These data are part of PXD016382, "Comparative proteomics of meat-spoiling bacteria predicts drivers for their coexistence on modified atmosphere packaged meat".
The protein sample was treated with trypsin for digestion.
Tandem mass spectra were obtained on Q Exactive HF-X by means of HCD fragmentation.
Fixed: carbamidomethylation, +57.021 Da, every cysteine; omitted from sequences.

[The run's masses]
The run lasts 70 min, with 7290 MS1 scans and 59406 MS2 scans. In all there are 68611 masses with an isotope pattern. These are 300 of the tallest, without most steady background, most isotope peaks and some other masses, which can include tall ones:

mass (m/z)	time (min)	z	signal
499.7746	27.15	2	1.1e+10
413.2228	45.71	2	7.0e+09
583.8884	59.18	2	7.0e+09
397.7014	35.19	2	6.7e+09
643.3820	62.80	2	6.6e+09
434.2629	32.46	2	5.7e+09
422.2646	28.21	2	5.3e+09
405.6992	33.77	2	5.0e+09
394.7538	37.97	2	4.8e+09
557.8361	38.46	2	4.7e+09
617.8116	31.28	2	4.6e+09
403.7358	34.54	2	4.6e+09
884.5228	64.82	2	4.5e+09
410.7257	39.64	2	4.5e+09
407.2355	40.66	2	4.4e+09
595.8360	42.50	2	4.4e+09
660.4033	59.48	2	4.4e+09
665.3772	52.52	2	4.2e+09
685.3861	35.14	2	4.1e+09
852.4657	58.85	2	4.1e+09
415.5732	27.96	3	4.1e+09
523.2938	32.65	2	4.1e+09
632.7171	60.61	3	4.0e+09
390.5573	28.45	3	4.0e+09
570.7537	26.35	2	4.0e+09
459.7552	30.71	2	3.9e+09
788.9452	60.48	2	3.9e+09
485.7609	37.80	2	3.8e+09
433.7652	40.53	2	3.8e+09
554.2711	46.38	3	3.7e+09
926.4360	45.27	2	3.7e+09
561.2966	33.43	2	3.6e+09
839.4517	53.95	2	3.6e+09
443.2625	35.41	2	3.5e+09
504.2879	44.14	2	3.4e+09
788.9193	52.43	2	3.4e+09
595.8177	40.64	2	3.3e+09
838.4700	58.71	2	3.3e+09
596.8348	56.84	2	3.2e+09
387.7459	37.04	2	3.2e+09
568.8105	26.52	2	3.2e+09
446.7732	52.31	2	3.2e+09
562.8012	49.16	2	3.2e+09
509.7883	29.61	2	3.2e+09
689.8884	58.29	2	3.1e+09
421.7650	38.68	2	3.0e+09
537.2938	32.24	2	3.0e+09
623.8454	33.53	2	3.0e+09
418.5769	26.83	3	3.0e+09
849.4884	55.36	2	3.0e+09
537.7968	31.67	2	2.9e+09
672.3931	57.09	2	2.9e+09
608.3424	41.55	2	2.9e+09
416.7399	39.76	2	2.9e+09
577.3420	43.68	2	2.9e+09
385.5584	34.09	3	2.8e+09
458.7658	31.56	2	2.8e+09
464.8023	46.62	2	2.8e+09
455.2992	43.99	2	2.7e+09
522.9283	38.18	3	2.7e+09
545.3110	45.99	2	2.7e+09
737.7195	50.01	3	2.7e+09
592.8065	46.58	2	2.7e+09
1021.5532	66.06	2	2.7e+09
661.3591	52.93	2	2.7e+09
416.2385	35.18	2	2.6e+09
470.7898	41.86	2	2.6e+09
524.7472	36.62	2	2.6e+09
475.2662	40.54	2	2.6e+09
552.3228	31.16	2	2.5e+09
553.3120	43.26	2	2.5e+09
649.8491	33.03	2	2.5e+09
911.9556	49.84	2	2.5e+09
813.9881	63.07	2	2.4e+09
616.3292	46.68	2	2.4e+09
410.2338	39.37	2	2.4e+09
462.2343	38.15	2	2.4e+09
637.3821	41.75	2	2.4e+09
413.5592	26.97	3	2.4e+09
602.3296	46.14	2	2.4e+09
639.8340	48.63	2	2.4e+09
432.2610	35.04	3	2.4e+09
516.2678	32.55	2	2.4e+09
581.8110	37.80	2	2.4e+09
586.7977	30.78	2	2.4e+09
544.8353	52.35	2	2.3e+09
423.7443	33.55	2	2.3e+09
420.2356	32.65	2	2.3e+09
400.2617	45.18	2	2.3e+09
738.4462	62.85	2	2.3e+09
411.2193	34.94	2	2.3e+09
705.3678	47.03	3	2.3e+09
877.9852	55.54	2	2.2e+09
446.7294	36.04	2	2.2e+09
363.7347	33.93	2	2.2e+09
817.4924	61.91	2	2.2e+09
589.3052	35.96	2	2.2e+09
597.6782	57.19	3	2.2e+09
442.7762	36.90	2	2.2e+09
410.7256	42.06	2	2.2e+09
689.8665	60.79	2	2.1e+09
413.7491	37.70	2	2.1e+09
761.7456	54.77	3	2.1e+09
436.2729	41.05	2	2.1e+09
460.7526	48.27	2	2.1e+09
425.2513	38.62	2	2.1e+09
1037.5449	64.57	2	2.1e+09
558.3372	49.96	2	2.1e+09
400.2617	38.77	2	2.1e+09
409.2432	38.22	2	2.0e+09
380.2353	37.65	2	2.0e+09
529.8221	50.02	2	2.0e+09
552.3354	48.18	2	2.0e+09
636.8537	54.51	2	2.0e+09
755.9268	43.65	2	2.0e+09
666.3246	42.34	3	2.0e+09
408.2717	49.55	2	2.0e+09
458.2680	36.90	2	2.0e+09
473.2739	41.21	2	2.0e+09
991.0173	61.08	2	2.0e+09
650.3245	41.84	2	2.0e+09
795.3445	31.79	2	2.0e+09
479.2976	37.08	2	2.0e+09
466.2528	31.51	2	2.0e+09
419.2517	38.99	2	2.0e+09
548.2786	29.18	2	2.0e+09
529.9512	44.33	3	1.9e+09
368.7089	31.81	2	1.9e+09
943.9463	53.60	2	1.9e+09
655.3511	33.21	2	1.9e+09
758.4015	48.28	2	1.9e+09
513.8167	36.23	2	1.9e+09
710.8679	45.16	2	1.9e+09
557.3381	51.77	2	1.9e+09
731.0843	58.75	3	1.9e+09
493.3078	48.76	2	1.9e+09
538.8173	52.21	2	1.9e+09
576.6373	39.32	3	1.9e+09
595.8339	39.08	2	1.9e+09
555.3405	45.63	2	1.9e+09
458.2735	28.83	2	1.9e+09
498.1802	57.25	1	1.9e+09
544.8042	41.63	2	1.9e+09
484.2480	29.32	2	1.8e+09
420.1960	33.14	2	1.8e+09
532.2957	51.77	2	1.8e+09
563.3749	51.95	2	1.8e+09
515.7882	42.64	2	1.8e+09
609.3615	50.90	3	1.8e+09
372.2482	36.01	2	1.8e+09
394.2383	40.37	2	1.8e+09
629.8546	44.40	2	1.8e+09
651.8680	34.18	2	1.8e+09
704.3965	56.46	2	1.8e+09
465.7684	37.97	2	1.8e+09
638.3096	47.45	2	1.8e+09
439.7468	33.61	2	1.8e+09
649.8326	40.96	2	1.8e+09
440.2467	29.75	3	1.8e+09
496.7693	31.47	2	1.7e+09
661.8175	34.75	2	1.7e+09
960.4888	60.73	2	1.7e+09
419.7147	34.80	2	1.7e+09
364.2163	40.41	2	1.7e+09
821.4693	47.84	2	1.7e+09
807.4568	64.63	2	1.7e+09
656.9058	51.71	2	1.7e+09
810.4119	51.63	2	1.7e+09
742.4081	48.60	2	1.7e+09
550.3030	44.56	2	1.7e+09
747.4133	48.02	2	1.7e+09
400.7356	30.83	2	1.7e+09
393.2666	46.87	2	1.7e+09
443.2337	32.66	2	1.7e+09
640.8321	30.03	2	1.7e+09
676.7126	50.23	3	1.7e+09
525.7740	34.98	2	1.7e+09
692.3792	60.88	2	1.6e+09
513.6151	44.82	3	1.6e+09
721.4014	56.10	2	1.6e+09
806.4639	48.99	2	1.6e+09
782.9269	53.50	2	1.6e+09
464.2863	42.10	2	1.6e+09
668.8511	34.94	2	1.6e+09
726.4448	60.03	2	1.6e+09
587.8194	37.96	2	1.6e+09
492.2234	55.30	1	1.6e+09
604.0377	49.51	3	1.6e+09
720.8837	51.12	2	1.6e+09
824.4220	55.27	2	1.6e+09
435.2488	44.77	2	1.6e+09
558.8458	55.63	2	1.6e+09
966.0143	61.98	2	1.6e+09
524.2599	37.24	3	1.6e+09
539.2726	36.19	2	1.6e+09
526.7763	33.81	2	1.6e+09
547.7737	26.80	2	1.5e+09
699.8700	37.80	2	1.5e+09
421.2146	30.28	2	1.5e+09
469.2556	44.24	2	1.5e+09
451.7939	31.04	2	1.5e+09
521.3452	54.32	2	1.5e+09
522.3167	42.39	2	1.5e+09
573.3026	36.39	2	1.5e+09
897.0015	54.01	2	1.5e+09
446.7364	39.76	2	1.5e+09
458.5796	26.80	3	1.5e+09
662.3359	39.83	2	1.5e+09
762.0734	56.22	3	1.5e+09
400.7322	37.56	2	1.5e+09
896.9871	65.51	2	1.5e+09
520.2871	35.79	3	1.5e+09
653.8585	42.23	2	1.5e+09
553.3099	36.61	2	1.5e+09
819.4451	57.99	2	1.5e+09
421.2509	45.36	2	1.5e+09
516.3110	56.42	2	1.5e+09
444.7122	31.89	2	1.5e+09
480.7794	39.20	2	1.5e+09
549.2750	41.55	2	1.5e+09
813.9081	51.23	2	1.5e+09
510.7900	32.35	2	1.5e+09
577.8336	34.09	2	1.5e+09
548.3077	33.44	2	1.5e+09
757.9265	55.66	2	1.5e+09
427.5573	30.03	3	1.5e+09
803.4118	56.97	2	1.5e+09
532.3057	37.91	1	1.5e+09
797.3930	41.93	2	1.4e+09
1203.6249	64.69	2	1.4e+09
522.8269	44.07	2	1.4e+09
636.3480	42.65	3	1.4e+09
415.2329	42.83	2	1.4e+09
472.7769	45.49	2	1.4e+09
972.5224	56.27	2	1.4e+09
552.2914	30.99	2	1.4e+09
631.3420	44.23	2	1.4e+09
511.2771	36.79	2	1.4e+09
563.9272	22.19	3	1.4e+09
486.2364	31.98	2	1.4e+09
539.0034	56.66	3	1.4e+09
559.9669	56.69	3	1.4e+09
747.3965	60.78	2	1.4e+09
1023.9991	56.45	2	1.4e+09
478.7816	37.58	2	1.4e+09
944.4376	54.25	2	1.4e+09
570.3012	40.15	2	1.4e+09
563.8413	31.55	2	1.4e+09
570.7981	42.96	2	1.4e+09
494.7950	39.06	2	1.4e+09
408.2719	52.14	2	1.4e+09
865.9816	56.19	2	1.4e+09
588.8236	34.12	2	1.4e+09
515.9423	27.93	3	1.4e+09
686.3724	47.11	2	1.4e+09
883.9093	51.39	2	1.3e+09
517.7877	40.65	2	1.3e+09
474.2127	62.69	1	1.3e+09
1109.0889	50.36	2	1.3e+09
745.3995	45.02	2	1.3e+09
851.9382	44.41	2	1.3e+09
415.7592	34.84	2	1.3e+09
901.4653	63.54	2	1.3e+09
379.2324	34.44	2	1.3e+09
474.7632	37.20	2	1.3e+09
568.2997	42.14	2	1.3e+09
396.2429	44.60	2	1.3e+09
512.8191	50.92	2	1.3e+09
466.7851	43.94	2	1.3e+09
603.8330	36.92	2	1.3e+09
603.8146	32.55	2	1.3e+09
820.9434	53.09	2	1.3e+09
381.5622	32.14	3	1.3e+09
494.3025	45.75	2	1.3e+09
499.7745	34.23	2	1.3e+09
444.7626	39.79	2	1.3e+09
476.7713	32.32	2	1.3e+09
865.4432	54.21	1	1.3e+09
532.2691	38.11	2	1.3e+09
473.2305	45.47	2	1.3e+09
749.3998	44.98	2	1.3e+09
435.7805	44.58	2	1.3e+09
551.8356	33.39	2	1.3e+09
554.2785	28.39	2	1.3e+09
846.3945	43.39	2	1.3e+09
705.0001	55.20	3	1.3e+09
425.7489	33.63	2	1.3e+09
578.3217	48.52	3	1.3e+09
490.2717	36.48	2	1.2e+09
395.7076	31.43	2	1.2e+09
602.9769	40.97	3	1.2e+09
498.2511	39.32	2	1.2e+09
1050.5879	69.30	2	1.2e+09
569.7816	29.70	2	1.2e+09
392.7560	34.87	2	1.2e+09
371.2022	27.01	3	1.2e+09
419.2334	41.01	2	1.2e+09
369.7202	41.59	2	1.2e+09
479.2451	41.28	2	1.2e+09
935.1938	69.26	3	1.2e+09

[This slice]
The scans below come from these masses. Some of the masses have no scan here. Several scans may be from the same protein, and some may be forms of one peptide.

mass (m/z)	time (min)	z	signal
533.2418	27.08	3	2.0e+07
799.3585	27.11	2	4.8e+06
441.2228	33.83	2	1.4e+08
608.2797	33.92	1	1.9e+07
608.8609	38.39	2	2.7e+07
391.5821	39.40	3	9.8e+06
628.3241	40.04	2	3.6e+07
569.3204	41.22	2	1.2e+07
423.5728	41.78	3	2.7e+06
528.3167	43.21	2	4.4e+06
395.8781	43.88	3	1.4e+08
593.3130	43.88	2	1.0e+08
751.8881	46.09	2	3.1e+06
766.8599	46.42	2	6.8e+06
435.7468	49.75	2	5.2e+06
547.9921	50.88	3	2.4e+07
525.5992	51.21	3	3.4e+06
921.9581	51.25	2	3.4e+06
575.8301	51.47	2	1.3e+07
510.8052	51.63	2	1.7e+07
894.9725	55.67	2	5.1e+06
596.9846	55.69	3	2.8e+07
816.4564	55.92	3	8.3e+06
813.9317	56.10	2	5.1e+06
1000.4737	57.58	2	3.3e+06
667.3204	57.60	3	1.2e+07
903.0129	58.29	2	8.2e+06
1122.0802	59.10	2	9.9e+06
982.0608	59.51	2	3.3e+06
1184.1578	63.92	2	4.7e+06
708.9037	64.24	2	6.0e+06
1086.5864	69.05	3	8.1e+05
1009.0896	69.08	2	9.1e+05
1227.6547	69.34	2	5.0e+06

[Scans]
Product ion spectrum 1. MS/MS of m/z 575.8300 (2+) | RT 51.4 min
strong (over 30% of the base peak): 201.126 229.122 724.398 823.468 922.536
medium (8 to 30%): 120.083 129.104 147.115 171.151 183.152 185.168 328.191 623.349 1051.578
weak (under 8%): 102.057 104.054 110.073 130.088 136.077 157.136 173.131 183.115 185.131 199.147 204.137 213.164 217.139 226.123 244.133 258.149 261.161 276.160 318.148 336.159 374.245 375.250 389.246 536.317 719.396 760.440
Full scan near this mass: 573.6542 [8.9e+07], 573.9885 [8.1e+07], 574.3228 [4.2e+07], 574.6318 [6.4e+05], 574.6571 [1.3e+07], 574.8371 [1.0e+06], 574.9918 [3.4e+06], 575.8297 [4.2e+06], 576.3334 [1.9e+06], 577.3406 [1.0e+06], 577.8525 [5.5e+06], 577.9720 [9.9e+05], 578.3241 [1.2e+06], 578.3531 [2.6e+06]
Best hit: VEVVTSFLEK
Conf.: 0.99
Close rivals: n/a
Peak labels:
102.06,imm E
120.08,imm F
129.10,y1-H2O
130.09,y1-NH3
147.12,y1
171.15,int VV-CO
199.15,int VV
201.13,a2
229.12,b2
258.15,y2-H2O
276.16,y2
318.15,int TSF-H2O
328.19,b3
336.16,int TSF
389.25,y3
536.32,y4
623.35,y5
724.40,y6
823.47,y7
922.54,y8
1051.58,y9

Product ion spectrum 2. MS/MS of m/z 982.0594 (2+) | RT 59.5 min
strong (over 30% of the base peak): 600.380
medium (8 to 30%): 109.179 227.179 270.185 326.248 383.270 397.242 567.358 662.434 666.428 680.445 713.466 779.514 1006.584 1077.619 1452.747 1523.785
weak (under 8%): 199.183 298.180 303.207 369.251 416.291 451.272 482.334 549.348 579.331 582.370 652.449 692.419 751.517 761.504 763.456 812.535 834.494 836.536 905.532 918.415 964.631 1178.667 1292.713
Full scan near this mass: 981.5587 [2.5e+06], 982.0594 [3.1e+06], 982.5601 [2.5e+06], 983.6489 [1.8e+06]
Best hit: LLVIACNTATAAALQYIR isolated at M+1
Conf.: 0.99
Close rivals: n/a
Peak labels:
199.18,a2
227.18,b2
326.25,b3
451.27,y3
579.33,y4
692.42,y5
763.46,y6
834.49,y7
905.53,y8
1006.58,y9
1077.62,y10
1178.67,y11
1292.71,y12
1452.75,y13
1523.79,y14

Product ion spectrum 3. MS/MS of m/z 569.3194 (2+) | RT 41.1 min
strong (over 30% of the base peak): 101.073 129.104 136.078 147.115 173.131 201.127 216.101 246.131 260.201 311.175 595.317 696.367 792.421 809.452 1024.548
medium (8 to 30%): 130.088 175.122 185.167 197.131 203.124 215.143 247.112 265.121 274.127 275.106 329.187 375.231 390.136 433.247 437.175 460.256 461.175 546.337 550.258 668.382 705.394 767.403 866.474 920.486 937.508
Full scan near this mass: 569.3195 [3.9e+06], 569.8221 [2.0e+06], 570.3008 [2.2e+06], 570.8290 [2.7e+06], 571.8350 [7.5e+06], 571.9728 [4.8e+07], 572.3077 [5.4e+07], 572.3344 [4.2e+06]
Best hit: ISQITGYDIK
Conf.: 0.99
Close rivals: n/a
Peak labels:
101.07,imm Q
129.10,y1-H2O
130.09,y1-NH3
136.08,imm Y
147.12,y1
173.13,a2
197.13,int IT-H2O
201.13,b2
215.14,int IT
216.10,int SQ
260.20,y2
311.18,b3-H2O
329.19,b3
375.23,y3
437.18,int TGYD
460.26,y8-H2O^2
595.32,y5
696.37,y6
792.42,y7-NH3
809.45,y7
920.49,y8-NH3
937.51,y8
1024.55,y9

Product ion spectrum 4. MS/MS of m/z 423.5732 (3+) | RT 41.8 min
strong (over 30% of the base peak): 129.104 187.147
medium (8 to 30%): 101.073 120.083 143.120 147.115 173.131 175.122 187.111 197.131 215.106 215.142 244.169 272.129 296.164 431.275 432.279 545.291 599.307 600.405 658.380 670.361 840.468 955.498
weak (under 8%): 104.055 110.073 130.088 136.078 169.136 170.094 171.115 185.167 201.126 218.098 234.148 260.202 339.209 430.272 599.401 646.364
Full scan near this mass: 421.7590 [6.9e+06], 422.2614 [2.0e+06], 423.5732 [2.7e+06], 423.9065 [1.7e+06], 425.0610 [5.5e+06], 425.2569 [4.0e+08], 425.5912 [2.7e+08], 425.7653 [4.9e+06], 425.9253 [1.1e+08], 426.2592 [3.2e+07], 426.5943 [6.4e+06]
Best hit: TIVN(deam)GLASDHLK
Conf.: 0.98
Close rivals: n/a
Peak labels:
110.07,imm H
129.10,y1-H2O
130.09,y1-NH3
143.12,int GL-CO
147.12,y1
171.12,int GL
187.11,int VN(deam)-CO
187.15,a2
197.13,b2-H2O
215.11,int VN(deam)
215.14,b2
260.20,y2
272.13,int VN(deam)G
670.36,y6
840.47,y8
955.50,y9

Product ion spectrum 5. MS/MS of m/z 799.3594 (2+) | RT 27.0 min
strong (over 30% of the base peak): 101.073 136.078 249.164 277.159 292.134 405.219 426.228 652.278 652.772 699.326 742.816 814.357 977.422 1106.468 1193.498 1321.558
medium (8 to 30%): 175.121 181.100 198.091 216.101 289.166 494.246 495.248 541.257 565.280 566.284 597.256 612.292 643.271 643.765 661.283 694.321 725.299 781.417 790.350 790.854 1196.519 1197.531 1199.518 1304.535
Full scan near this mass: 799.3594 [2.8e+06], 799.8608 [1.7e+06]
Best hit: IYQSEYDSADHNR
Conf.: 0.99
Close rivals: n/a
Peak labels:
101.07,imm Q
136.08,imm Y
175.12,y1
198.09,int QS-H2O
216.10,int QS
249.16,a2
277.16,b2
289.17,y2
292.13,int YQ
405.22,b3
426.23,y3
541.26,y4
597.26,y10^2
612.29,y5
652.28,y11-H2O^2
652.77,y11-NH3^2
661.28,y11^2
699.33,y6
742.82,y12^2
790.35,parent-H2O^2
790.85,parent-H2O^2 13C
814.36,y7
977.42,y8
1106.47,y9
1193.50,y10
1304.54,y11-NH3
1321.56,y11

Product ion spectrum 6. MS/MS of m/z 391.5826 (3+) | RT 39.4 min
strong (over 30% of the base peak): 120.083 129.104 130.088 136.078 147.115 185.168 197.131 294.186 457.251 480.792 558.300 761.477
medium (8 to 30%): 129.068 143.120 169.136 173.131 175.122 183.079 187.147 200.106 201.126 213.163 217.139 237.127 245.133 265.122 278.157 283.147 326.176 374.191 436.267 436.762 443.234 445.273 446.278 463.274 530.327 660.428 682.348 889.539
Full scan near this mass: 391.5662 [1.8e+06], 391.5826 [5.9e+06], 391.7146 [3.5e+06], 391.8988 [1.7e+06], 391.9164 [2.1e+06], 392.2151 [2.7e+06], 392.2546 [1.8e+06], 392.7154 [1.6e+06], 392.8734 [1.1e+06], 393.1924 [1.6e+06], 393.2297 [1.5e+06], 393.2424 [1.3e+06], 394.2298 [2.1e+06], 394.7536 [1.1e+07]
Best hit: IVAQTLRPFK
Conf.: 0.99
Close rivals: n/a
Peak labels:
120.08,imm F
129.10,y1-H2O
130.09,y1-NH3
147.12,y1
185.17,a2
200.11,int AQ
213.16,b2
245.13,int PF
294.19,y2
436.27,y7-H2O^2
436.76,y7-NH3^2
445.27,y7^2
480.79,y8^2
530.33,y9^2
660.43,y5
761.48,y6
889.54,y7

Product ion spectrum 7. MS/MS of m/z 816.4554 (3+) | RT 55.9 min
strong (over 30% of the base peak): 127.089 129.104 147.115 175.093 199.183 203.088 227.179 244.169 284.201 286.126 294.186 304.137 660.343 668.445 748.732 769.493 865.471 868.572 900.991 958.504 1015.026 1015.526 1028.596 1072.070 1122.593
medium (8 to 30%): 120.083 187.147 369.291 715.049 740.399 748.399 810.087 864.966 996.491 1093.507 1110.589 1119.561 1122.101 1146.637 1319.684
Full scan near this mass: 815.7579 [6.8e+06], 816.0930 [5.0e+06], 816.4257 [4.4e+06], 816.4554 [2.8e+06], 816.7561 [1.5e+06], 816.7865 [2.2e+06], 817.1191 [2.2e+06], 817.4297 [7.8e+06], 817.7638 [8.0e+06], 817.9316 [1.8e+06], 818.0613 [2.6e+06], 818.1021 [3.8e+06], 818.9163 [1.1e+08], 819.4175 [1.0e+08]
Best hit: LLGIAEEHNGAVDVCVTPTLLPK isolated at M+1
Conf.: 0.90
Close rivals: n/a
Peak labels:
129.10,y1-H2O
147.12,y1
199.18,a2
227.18,b2
244.17,y2
284.20,b3
660.34,b13^2
668.45,y6
769.49,y7
1028.60,y9
1110.59,y21^2
1319.68,b13

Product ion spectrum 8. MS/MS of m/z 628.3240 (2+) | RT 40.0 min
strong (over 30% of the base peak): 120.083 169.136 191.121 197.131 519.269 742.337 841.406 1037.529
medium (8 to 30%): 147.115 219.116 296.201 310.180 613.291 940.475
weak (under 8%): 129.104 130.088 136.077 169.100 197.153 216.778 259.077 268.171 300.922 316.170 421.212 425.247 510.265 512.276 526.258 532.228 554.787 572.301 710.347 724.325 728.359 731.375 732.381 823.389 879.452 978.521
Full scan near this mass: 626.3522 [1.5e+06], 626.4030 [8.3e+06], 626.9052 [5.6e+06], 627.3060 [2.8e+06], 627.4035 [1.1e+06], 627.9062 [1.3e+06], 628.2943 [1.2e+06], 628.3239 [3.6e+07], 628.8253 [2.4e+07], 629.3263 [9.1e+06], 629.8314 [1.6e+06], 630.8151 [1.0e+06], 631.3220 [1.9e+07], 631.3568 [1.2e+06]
Best hit: FAPVVESSEYK
Conf.: 0.99
Close rivals: n/a
Peak labels:
120.08,imm F
129.10,y1-H2O
130.09,y1-NH3
136.08,imm Y
147.12,y1
169.10,int AP
169.14,int PV-CO
191.12,a2
197.13,int PV
219.12,b2
268.17,int APV
296.20,int PVV
310.18,y2
316.17,b3
421.21,y3-H2O
425.25,int PVVE
510.27,y9-H2O^2
512.28,int PVVES
519.27,y9^2
526.26,y4
554.79,y10^2
613.29,y5
724.33,y6-H2O
742.34,y6
823.39,y7-H2O
841.41,y7
940.48,y8
1037.53,y9

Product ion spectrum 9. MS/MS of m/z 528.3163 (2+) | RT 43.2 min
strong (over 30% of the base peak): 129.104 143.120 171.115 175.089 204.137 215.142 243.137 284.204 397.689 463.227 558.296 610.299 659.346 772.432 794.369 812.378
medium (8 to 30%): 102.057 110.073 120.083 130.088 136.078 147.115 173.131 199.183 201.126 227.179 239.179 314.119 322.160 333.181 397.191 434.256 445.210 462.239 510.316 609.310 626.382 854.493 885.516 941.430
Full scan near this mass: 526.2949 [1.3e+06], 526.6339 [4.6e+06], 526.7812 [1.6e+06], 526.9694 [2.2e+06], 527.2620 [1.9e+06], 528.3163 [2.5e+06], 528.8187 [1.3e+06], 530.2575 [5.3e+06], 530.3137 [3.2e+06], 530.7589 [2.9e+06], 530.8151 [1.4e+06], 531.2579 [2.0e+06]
Best hit: GLLLTPQGEK
Conf.: 0.99
Close rivals: n/a
Peak labels:
102.06,imm E
129.10,y1-H2O
130.09,y1-NH3
143.12,a2
147.12,y1
171.12,b2
284.20,b3
333.18,y3
434.26,y8-H2O^2
558.30,y5
659.35,y6
772.43,y7
885.52,y8

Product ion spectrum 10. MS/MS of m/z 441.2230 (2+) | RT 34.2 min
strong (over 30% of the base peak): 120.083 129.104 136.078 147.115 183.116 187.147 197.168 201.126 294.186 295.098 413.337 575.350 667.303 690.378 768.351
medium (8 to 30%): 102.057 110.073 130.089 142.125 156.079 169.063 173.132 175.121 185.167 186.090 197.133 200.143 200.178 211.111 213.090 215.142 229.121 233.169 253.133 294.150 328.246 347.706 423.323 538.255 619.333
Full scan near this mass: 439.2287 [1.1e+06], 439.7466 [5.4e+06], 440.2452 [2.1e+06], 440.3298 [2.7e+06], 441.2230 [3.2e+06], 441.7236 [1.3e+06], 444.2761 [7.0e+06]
Best hit: LTEDEFK
Conf.: 0.99
Close rivals: n/a
Peak labels:
102.06,imm E
120.08,imm F
129.10,y1-H2O
130.09,y1-NH3
147.12,y1
187.15,a2
197.13,b2-H2O
215.14,b2
294.19,y2
538.26,y4
667.30,y5
768.35,y6

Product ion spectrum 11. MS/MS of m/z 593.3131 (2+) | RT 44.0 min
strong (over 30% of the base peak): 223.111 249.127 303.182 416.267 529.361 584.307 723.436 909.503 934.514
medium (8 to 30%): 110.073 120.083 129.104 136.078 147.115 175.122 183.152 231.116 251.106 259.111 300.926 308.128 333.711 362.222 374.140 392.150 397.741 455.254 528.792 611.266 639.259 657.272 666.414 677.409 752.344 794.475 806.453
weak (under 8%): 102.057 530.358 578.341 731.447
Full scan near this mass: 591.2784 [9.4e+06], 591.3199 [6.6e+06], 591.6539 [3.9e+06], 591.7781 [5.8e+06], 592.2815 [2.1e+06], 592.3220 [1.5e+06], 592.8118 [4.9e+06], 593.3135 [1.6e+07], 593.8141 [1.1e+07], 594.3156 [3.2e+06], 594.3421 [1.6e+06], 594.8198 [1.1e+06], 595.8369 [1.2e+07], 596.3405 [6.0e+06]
Best hit: EFDAGHILGAR
Conf.: 0.99
Close rivals: n/a
Peak labels:
102.06,a1
110.07,imm H
120.08,imm F
175.12,y1
249.13,a2
259.11,b2-H2O
303.18,y3
333.71,y6^2
362.22,y7^2
374.14,b3-H2O
392.15,b3
397.74,y8^2
416.27,y4
455.25,y9^2
528.79,y10^2
584.31,parent-H2O^2
639.26,b6-H2O
657.27,b6
666.41,y6
723.44,y7
752.34,b7-H2O
794.48,y8
909.50,y9
Probable second peptide in the scan: SYGAEVNFAVK [z=2] - y1 147.12, b2 251.11, b3 308.13, y5 578.34, y6 677.41, y7 806.45, y9 934.51

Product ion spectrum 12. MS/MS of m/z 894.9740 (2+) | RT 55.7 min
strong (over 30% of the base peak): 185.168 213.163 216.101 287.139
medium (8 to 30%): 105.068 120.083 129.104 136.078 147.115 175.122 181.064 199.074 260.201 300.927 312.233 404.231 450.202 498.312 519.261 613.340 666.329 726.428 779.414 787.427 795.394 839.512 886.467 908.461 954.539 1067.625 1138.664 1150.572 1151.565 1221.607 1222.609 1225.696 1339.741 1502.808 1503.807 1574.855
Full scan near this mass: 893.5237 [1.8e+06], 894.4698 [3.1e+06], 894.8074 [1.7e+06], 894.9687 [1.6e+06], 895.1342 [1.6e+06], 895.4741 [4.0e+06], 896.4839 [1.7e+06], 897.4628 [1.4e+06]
Best hit: SQAYNSALDLLDHTIK
Conf.: 0.99
Close rivals: n/a
Peak labels:
129.10,y1-H2O
136.08,imm Y
147.12,y1
199.07,b2-NH3
216.10,b2
260.20,y2
287.14,b3
450.20,b4
498.31,y4
613.34,y5
726.43,y6
787.43,y14^2
839.51,y7
886.47,parent-NH3^2
954.54,y8
1067.63,y9
1138.66,y10
1225.70,y11
1339.74,y12
1502.81,y13
1503.81,y13 13C

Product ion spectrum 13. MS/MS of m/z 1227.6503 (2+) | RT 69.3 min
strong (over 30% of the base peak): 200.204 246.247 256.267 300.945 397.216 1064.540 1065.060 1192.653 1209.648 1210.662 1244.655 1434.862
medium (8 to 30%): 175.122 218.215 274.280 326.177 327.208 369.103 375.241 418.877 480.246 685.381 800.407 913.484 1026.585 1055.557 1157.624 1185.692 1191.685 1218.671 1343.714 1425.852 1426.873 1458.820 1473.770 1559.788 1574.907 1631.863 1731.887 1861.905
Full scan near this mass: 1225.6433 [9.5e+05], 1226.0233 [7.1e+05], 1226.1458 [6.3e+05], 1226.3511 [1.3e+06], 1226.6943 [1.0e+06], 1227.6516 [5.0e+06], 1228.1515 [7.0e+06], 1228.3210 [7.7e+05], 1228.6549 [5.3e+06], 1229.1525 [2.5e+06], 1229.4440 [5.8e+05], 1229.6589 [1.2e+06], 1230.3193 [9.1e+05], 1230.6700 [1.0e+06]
Best hit: VINPGLETASEVSMLLDYFSLR
Conf.: 0.90
Close rivals: n/a
Peak labels:
175.12,y1
327.21,b3
375.24,y3
397.22,int PGLE
685.38,y5
800.41,y6
913.48,y7
1026.59,y8
1055.56,y19-H2O^2
1064.54,y19^2
1157.62,y9
1192.65,b12-H2O
1210.66,b12
1244.66,y10
1343.71,y11
1559.79,y13
1731.89,y15

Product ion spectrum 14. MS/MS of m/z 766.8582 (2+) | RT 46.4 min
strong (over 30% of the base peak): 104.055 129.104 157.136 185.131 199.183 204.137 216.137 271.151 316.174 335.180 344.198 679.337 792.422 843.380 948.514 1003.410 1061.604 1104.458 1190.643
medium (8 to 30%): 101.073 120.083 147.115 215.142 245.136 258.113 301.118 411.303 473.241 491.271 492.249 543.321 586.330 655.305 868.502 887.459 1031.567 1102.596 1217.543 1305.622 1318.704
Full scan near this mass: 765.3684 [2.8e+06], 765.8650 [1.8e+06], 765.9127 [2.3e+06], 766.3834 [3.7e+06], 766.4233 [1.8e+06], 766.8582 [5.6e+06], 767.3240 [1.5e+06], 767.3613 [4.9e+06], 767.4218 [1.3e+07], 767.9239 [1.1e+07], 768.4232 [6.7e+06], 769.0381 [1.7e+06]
Best hit: ALMLTCGMYNSSGK
Conf.: 0.99
Close rivals: n/a
Peak labels:
104.06,imm M
129.10,y1-H2O
147.12,y1
157.14,a2
185.13,b2
204.14,y2
316.17,b3
492.25,y5
843.38,y8
1003.41,y9
1104.46,y10
1217.54,y11
Probable second peptide in the scan: SKQEIGVIGMGVMGK [z=2] - b2 216.14, y3 335.18, b3 344.20, b4 473.24, y5 491.27, b5 586.33, y7 679.34, y8 792.42, y10 948.51, y11 1061.60, y12 1190.64, y13 1318.70

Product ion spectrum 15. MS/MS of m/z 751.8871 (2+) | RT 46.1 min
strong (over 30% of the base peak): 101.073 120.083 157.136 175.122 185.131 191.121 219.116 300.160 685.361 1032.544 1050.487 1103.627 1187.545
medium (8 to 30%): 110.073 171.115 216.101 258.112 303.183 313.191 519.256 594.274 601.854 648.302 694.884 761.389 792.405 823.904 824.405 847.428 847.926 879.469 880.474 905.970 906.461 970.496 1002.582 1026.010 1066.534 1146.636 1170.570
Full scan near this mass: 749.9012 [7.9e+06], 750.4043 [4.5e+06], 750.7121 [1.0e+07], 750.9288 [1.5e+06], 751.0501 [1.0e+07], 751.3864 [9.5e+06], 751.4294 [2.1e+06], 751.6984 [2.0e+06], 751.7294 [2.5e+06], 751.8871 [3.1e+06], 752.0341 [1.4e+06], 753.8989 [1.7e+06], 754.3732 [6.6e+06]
Best hit: FAITEEEYTATVK isolated at M+1
Conf.: 0.30
Close rivals: n/a
Peak labels:
120.08,imm F
191.12,a2
219.12,b2
1170.57,y10

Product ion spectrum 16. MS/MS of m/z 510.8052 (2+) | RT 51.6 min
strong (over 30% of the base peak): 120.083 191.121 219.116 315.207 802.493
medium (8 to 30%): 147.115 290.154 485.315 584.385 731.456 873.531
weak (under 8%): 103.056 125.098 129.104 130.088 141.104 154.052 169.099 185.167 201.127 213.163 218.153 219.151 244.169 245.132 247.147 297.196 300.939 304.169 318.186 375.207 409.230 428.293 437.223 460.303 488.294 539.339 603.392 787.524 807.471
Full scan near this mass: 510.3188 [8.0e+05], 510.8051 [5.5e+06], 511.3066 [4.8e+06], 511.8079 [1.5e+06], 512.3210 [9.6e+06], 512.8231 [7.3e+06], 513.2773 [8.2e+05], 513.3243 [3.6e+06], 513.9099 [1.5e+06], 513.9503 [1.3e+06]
Best hit: FAAFVGLPAK
Conf.: 0.99
Close rivals: n/a
Peak labels:
120.08,imm F
129.10,y1-H2O
130.09,y1-NH3
141.10,int PA-CO
147.12,y1
169.10,int PA
191.12,a2
201.13,y2-NH3
218.15,y2
219.12,b2
219.15,int FV-CO
247.15,int FV
290.15,b3
297.20,y3-H2O
304.17,int FVG
315.21,y3
318.19,int AFV
375.21,int AFVG
409.23,a4
428.29,y4
437.22,b4
485.32,y5
584.39,y6
731.46,y7
802.49,y8
873.53,y9

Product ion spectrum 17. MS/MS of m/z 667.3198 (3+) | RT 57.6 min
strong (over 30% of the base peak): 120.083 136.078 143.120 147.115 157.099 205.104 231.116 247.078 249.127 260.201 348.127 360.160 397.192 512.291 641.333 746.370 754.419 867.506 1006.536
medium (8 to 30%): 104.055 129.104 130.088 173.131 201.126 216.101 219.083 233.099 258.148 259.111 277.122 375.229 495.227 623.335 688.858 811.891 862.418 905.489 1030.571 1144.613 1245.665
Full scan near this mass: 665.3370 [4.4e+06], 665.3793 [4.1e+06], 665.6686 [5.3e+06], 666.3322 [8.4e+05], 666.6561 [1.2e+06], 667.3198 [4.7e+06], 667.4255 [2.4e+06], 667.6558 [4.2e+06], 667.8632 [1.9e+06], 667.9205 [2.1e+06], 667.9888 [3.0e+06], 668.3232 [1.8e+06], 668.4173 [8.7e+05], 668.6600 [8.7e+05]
Best hit: EFTMDMTNYLLEHDIK
Conf.: 0.99
Close rivals: n/a
Peak labels:
104.06,imm M
120.08,imm F
129.10,y1-H2O
130.09,y1-NH3
136.08,imm Y
147.12,y1
205.10,int TM-CO
216.10,int TN
219.08,int MD-CO
233.10,int TM
247.08,int MD
249.13,a2
259.11,b2-H2O
260.20,y2
277.12,b2
348.13,int TMD
360.16,b3-H2O
375.23,y3
495.23,int LEHD
512.29,y4
623.34,y10^2
641.33,y5
688.86,y11^2
746.37,y12^2
754.42,y6
811.89,y13^2
862.42,y14^2
867.51,y7
1030.57,y8
1144.61,y9
1245.67,y10

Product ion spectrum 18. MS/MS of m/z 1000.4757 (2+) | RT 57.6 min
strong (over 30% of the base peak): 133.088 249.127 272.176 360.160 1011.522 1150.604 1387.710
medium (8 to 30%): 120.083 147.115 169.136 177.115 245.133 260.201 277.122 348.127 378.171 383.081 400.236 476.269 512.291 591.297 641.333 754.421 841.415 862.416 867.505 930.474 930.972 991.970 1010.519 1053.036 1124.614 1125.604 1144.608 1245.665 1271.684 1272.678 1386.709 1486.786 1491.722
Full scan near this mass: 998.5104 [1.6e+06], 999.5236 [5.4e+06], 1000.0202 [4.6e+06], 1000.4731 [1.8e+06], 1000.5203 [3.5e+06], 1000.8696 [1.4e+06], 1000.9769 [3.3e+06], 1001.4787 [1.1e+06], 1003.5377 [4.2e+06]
Same neutral mass as scan 17, in a different charge state and at about the same time. Recurring here: that scan's y2, y4, y5, y6, y7, y9, y10 and y14^2.
Best hit: EFTMDMTNYLLEHDIK
Conf.: 0.99
Close rivals: n/a
Peak labels:
120.08,imm F
147.12,y1
249.13,a2
260.20,y2
277.12,b2
348.13,int TMD
360.16,b3-H2O
378.17,b3
512.29,y4
641.33,y5
754.42,y6
862.42,y14^2
867.51,y7
991.97,parent-NH3^2
1144.61,y9
1245.67,y10
1491.72,y12

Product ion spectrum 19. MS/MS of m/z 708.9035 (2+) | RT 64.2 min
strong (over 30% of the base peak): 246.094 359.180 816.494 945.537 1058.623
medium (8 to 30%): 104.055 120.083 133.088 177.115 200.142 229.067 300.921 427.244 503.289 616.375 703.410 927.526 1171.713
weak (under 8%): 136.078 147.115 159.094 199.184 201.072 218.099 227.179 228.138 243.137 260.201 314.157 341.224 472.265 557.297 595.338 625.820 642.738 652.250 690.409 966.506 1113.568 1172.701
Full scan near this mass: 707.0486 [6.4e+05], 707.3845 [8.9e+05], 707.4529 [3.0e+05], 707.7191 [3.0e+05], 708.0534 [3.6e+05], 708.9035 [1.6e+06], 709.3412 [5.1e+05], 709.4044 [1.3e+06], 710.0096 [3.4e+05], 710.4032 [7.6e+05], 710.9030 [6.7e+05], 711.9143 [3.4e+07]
Best hit: MNLLELSLNELK
Conf.: 0.99
Close rivals: n/a
Peak labels:
104.06,imm M
147.12,y1
199.18,int LL-CO
200.14,int NL-CO
218.10,a2
227.18,int LL
228.14,int NL
229.07,b2-NH3
243.14,int LE
246.09,b2
260.20,y2
341.22,int NLL
359.18,b3
472.27,b4
503.29,y4
616.38,y5
703.41,y6
816.49,y7
927.53,y8-H2O
945.54,y8
1058.62,y9
1171.71,y10

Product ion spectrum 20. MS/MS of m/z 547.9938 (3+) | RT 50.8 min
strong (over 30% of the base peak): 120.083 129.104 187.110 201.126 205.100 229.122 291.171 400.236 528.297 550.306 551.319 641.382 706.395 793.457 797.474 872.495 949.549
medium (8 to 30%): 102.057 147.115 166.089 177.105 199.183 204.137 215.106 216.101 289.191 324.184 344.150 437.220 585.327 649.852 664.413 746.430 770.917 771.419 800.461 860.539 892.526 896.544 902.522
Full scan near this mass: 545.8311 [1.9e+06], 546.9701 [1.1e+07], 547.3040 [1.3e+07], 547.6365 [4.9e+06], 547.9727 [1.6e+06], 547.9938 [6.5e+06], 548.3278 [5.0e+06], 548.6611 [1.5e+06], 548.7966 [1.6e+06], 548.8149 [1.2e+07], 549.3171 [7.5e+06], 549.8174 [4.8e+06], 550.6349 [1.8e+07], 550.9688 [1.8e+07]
Best hit: EHVAIPVVGVIQPGAR
Conf.: 0.99
Close rivals: n/a
Peak labels:
102.06,a1
324.18,b6^2
400.24,y4
437.22,b4
528.30,y5
550.31,b5
641.38,y6
746.43,b7
797.47,y8
896.54,y9
902.52,b9
Probable second peptide in the scan: FGVEIYVAAK [z=2] - y1 147.12, b2 205.10, y3 289.19, y6 664.41, y7 793.46, y8 892.53, y9 949.55

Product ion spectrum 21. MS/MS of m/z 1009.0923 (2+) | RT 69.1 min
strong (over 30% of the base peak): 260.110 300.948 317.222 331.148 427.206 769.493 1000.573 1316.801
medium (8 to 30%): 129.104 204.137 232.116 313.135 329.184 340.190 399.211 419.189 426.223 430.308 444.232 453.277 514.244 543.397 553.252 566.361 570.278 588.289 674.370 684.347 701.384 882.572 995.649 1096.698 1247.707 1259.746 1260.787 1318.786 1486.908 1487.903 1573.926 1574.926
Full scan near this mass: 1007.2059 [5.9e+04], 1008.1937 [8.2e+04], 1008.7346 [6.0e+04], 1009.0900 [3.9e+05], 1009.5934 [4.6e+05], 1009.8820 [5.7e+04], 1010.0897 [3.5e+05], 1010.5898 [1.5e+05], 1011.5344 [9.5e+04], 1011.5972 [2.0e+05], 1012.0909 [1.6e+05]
Best hit: QMALSGIGYTILPELIIGK
Conf.: 0.99
Close rivals: n/a
Peak labels:
129.10,y1-H2O
204.14,y2
232.12,a2
260.11,b2
313.14,b3-H2O
317.22,y3
329.18,int ALSG
331.15,b3
340.19,int LPE
426.22,b4-H2O
427.21,b4-NH3
430.31,y4
444.23,b4
453.28,int ILPE
514.24,b5-NH3
543.40,y5
566.36,int PELII
570.28,b6-H2O
588.29,b6
684.35,b7-NH3
769.49,y7
882.57,y8
1000.57,parent-NH3^2
1096.70,y10
1316.80,y12
1486.91,y14
1487.90,y14 13C
1573.93,y15
1574.93,y15 13C

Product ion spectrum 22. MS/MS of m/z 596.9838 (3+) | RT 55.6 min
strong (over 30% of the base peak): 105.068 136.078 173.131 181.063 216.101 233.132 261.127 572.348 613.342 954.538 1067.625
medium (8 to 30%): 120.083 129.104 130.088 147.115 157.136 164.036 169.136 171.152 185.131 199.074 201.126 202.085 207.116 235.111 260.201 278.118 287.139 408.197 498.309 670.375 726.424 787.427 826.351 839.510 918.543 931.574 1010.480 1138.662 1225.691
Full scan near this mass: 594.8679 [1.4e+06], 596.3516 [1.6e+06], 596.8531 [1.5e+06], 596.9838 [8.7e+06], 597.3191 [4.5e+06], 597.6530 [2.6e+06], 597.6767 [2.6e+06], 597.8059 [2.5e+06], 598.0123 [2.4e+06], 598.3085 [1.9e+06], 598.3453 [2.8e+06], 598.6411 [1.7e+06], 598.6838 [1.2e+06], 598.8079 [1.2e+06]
Same neutral mass as scan 12, at another charge and at about the same time. The peaks in common include scan 12's y5, y6, y7, y8, y9, y10, y11 and y14^2.
Best hit: SQAYNSALDLLDHTIK
Conf.: 0.99
Close rivals: n/a
Peak labels:
129.10,y1-H2O
130.09,y1-NH3
136.08,imm Y
147.12,y1
157.14,int AL-CO
185.13,int AL
199.07,b2-NH3
202.09,int NS
207.12,int AY-CO
216.10,b2
235.11,int AY
260.20,y2
278.12,int YN
287.14,b3
498.31,y4
613.34,y5
670.38,y12^2
726.42,y6
787.43,y14^2
839.51,y7
954.54,y8
1067.63,y9
1138.66,y10
1225.69,y11

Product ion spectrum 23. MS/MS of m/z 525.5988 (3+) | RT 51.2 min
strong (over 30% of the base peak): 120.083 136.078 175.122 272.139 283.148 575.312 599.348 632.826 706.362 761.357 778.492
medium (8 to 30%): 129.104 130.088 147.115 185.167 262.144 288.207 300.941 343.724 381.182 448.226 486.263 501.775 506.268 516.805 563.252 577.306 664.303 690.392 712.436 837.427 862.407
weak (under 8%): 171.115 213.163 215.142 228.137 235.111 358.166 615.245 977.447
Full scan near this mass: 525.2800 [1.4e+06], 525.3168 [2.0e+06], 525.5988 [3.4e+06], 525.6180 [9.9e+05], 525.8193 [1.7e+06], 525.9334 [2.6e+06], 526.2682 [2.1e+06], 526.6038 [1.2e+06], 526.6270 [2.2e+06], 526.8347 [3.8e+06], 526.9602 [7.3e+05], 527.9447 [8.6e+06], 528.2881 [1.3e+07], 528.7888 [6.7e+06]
Best hit: YFDFSNDRLELR
Conf.: 0.99
Close rivals: n/a
Peak labels:
120.08,imm F
136.08,imm Y
175.12,y1
235.11,int FS
272.14,int DR
283.15,a2
288.21,y2
343.72,y5^2
501.78,y8^2
575.31,y9^2
632.83,y10^2
706.36,y11^2
Probable second peptide in the scan: KIEDLITPTDWDK [z=3] - y1 147.12, y2 262.14, y3 448.23, b4 486.26, y4 563.25, b5 599.35, y5 664.30, b6 712.44, y6 761.36, y7 862.41

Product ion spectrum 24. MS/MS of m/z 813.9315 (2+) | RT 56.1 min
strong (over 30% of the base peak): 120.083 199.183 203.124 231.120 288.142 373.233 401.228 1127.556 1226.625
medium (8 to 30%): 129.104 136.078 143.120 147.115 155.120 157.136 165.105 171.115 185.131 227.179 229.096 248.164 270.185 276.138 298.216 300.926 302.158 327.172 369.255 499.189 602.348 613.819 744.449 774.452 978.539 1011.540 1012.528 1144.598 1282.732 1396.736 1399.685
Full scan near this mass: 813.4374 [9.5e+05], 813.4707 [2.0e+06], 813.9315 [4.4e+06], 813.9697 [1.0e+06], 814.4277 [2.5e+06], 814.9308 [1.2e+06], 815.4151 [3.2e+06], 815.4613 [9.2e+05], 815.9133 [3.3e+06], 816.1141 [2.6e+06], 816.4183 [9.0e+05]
Best hit: VMGIVN(deam)GTTNFMLTK
Conf.: 0.99
Close rivals: n/a
Peak labels:
120.08,imm F
129.10,y1-H2O
143.12,int GI-CO
147.12,y1
171.12,int GI
203.12,a2
231.12,b2
248.16,y2
270.19,int GIV
288.14,b3
302.16,int MGI
373.23,a4
401.23,b4
613.82,y11^2
1012.53,y9
1127.56,y10
1226.63,y11
1396.74,y13

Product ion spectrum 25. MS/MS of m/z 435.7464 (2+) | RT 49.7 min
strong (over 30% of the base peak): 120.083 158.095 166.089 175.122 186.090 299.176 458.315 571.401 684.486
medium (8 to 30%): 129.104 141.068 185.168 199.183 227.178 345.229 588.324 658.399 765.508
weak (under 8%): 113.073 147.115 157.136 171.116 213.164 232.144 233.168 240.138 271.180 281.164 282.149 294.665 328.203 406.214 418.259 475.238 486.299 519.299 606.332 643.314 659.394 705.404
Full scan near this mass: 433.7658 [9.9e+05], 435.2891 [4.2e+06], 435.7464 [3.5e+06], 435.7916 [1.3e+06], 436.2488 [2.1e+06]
Best hit: KYNLSVF
Conf.: 0.95
Close rivals: n/a
Peak labels:
120.08,imm F
166.09,y1
294.67,b5-H2O^2
406.21,b3
519.30,b4
588.32,b5-H2O
606.33,b5
705.40,b6
Probable second peptide in the scan: NAILILGR [z=2] - y1 175.12, b2 186.09, y2 232.14, b3 299.18, y3 345.23, y4 458.32, y5 571.40, y6 684.49

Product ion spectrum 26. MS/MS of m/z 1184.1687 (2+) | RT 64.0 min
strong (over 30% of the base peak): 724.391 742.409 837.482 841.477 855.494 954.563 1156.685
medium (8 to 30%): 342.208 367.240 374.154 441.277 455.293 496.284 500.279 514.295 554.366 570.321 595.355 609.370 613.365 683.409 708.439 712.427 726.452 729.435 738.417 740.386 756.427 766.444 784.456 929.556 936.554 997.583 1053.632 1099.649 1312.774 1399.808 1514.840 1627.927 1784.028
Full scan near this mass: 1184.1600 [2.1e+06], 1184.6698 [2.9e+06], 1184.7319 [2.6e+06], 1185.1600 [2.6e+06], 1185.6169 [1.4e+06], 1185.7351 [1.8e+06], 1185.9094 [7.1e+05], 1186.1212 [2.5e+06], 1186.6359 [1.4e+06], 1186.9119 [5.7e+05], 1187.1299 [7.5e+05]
Best hit: MNQPIGVIDSGVGGLTVAQEILR
Conf.: 0.90
Close rivals: n/a
Peak labels:
367.24,int PIGV
374.15,b3
595.36,int PIGVID
729.44,y6
740.39,b7
855.49,y17-NH3^2
929.56,y8
997.58,y20^2
1156.69,y11
1312.77,y13
1399.81,y14
1514.84,y15
1627.93,y16
1784.03,y18

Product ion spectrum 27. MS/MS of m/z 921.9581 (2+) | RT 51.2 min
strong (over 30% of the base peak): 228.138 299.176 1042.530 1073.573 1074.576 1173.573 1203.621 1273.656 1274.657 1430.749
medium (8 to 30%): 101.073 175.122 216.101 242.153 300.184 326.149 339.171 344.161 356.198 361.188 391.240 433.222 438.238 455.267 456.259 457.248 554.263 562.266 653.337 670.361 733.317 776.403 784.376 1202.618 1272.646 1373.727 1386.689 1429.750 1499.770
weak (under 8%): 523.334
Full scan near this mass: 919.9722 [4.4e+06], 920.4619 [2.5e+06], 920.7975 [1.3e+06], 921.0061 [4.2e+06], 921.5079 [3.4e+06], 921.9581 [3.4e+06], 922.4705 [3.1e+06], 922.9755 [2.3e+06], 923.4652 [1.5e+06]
Best hit: NTQLNVMPLVQEDGER
Conf.: 0.90
Close rivals: n/a
Peak labels:
101.07,imm Q
175.12,y1
216.10,b2
326.15,b3-H2O
344.16,b3
356.20,int QLN
361.19,y3
455.27,int QLNV
457.25,b4
554.26,b5-NH3
653.34,b6-NH3
670.36,b6
733.32,y6
784.38,b7-NH3
1042.53,y9
1173.57,y10
1272.65,y11
1386.69,y12
1499.77,y13

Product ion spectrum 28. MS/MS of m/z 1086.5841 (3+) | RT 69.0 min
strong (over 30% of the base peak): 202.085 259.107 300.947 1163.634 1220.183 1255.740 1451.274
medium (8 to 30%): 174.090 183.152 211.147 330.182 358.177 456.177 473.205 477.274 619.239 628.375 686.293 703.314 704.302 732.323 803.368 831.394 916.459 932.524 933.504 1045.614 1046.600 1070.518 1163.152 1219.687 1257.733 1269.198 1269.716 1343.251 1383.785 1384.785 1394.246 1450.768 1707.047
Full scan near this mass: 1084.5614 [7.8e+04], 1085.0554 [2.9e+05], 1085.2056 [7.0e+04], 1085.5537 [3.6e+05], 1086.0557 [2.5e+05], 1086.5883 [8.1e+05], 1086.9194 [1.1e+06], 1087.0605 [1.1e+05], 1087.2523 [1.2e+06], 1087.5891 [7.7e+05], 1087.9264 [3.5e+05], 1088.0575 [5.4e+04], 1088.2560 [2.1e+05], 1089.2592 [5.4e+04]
Best hit: NSGVDTFVLGCTHYPLLQPIIENVLGSSVK
Conf.: 0.90
Close rivals: n/a
Peak labels:
174.09,a2
183.15,int PL-CO
202.09,b2
211.15,int PL
259.11,b3
330.18,a4
358.18,b4
456.18,b5-NH3
473.21,b5
477.27,y5
628.38,y12^2
703.31,b7-H2O
704.30,b7-NH3
803.37,b8-NH3
916.46,b9-NH3
932.52,y9
1045.61,y10
1219.69,y22^2
1220.18,y22^2 13C
1255.74,y12
1269.20,y23^2
1450.77,y26^2
1451.27,y26^2 13C

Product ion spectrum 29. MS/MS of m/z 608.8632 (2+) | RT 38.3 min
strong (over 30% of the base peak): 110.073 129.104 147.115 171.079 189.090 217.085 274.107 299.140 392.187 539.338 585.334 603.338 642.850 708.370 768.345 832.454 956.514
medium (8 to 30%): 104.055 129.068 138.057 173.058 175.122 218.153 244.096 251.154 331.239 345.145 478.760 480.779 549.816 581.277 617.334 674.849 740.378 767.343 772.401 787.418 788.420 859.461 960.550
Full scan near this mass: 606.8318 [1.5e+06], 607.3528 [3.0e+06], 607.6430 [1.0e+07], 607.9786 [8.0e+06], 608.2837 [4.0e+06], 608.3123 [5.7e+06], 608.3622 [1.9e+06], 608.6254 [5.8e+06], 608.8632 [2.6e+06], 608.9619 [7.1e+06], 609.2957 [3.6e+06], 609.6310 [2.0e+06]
Best hit: none found

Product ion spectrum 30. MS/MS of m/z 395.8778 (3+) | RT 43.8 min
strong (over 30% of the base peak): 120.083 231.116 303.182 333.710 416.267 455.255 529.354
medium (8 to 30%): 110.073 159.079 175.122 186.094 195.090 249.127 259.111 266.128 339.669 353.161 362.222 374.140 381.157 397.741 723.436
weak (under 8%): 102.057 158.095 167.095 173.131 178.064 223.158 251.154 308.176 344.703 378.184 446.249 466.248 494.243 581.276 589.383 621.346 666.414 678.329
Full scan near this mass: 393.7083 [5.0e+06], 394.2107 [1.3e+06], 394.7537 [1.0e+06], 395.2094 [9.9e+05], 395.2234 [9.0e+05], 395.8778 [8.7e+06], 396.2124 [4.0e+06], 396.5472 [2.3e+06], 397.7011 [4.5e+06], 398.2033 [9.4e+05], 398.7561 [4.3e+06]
The same neutral mass as scan 11, at another charge and at about the same time. Recurring here: that scan's y3, y4, y6, y6^2, y7, y7^2, y8^2 and y9^2.
Best hit: EFDAGHILGAR
Conf.: 0.99
Close rivals: n/a
Peak labels:
102.06,a1
110.07,imm H
120.08,imm F
158.10,y1-NH3
167.10,int GH-CO
175.12,y1
195.09,int GH
223.16,int HI-CO
249.13,a2
251.15,int HI
259.11,b2-H2O
266.13,int AGH
303.18,y3
308.18,int GHI
333.71,y6^2
362.22,y7^2
374.14,b3-H2O
381.16,int DAGH
397.74,y8^2
416.27,y4
446.25,y9-H2O^2
455.26,y9^2
529.35,y5
666.41,y6
723.44,y7

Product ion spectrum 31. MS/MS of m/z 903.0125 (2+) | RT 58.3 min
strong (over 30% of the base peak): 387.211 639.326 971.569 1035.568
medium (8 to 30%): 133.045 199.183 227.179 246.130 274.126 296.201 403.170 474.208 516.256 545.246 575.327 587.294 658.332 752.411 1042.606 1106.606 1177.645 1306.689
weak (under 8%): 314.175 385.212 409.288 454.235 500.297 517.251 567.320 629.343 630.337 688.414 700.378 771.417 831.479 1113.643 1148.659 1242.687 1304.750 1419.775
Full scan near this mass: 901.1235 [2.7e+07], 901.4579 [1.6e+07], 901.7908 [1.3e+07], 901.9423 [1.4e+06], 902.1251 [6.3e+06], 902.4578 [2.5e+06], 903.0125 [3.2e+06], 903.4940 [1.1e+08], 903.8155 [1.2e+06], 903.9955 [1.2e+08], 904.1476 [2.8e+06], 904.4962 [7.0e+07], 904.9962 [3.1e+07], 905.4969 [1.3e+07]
Best hit: SSLNVGVLGFGTVGSGVVR
Conf.: 0.55
Close rivals: n/a
Peak labels:
831.48,y9
1035.57,y11
1148.66,y12
1304.75,y14

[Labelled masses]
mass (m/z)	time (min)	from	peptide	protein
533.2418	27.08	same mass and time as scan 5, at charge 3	IYQSEYDSADHNR	glsA
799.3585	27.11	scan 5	IYQSEYDSADHNR	glsA
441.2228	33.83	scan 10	LTEDEFK	yqhL
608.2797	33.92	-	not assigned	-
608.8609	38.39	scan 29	not assigned	-
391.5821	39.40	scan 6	IVAQTLRPFK	murI
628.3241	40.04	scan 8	FAPVVESSEYK	murI
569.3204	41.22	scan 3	ISQITGYDIK	hom
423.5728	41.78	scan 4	TIVN(deam)GLASDHLK	hom
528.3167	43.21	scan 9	GLLLTPQGEK	ccpC
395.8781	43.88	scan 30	EFDAGHILGAR	yqhL
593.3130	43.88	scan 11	EFDAGHILGAR	yqhL
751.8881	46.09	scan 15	FAITEEEYTATVK isolated at M+1 (only a guess)	DUF2087 domain-containing protein (A0A1D2LYK4), if the peptide is right
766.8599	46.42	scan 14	ALMLTCGMYNSSGK	glsA
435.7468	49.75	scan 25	KYNLSVF	glsA
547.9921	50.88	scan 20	EHVAIPVVGVIQPGAR	murI
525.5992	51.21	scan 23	YFDFSNDRLELR	DUF2087 domain-containing protein (A0A1D2LYK4)
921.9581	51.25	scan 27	NTQLNVMPLVQEDGER	ccpC
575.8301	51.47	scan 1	VEVVTSFLEK	glsA
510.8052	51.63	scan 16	FAAFVGLPAK	glsA
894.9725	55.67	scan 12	SQAYNSALDLLDHTIK	murI
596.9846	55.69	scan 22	SQAYNSALDLLDHTIK	murI
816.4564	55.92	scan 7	LLGIAEEHNGAVDVCVTPTLLPK isolated at M+1	hom
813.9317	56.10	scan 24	VMGIVN(deam)GTTNFMLTK	hom
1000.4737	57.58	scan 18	EFTMDMTNYLLEHDIK	murI
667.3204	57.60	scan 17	EFTMDMTNYLLEHDIK	murI
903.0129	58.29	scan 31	SSLNVGVLGFGTVGSGVVR (uncertain)	hom, if the peptide is right
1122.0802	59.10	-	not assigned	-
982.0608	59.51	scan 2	LLVIACNTATAAALQYIR isolated at M+1	murI
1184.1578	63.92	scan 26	MNQPIGVIDSGVGGLTVAQEILR	murI
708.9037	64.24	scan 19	MNLLELSLNELK	DUF2087 domain-containing protein (A0A1D2LYK4)
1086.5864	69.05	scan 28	NSGVDTFVLGCTHYPLLQPIIENVLGSSVK	murI
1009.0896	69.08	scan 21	QMALSGIGYTILPELIIGK	ccpC
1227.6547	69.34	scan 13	VINPGLETASEVSMLLDYFSLR	murI

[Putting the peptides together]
- Scans 1, 5, 14, 16 and 25: 5 peptides of Glutaminase (glsA, A0A1D2KID4). These scans cover residues 130-139, 151-163, 227-250 and 301-307 of its 307 residues.
- Scans 2, 6, 8, 12, 13, 17, 18, 20, 22, 26 and 28: 9 peptides of Glutamate racemase (murI, A0A1D2LZX2). These scans cover residues 1-23, 51-100, 122-137, 146-156 and 163-224 of its 269 residues.
- Scans 3, 4, 7 and 24: 4 peptides of Homoserine dehydrogenase (hom, A0A1D2KIY0). These scans cover residues 29-38, 141-152, 154-168 and 248-270 of its 426 residues. Scan 31 may belong here too.
- Scans 9, 21 and 27: 3 peptides of LysR family transcriptional regulator (ccpC, A0A1D2JZU7). These scans cover residues 54-63 and 223-257 of its 296 residues.
- Scans 10, 11 and 30: 2 peptides of Putative sulfur transferase (yqhL, A0A2X0QVP0). These scans cover residues 32-38 and 54-64 of its 126 residues.
- Scans 19 and 23: 2 peptides of DUF2087 domain-containing protein (CNY62_00395, A0A1D2LYK4). These scans cover residues 1-12 and 160-171 of its 239 residues. Scan 15 may belong here too.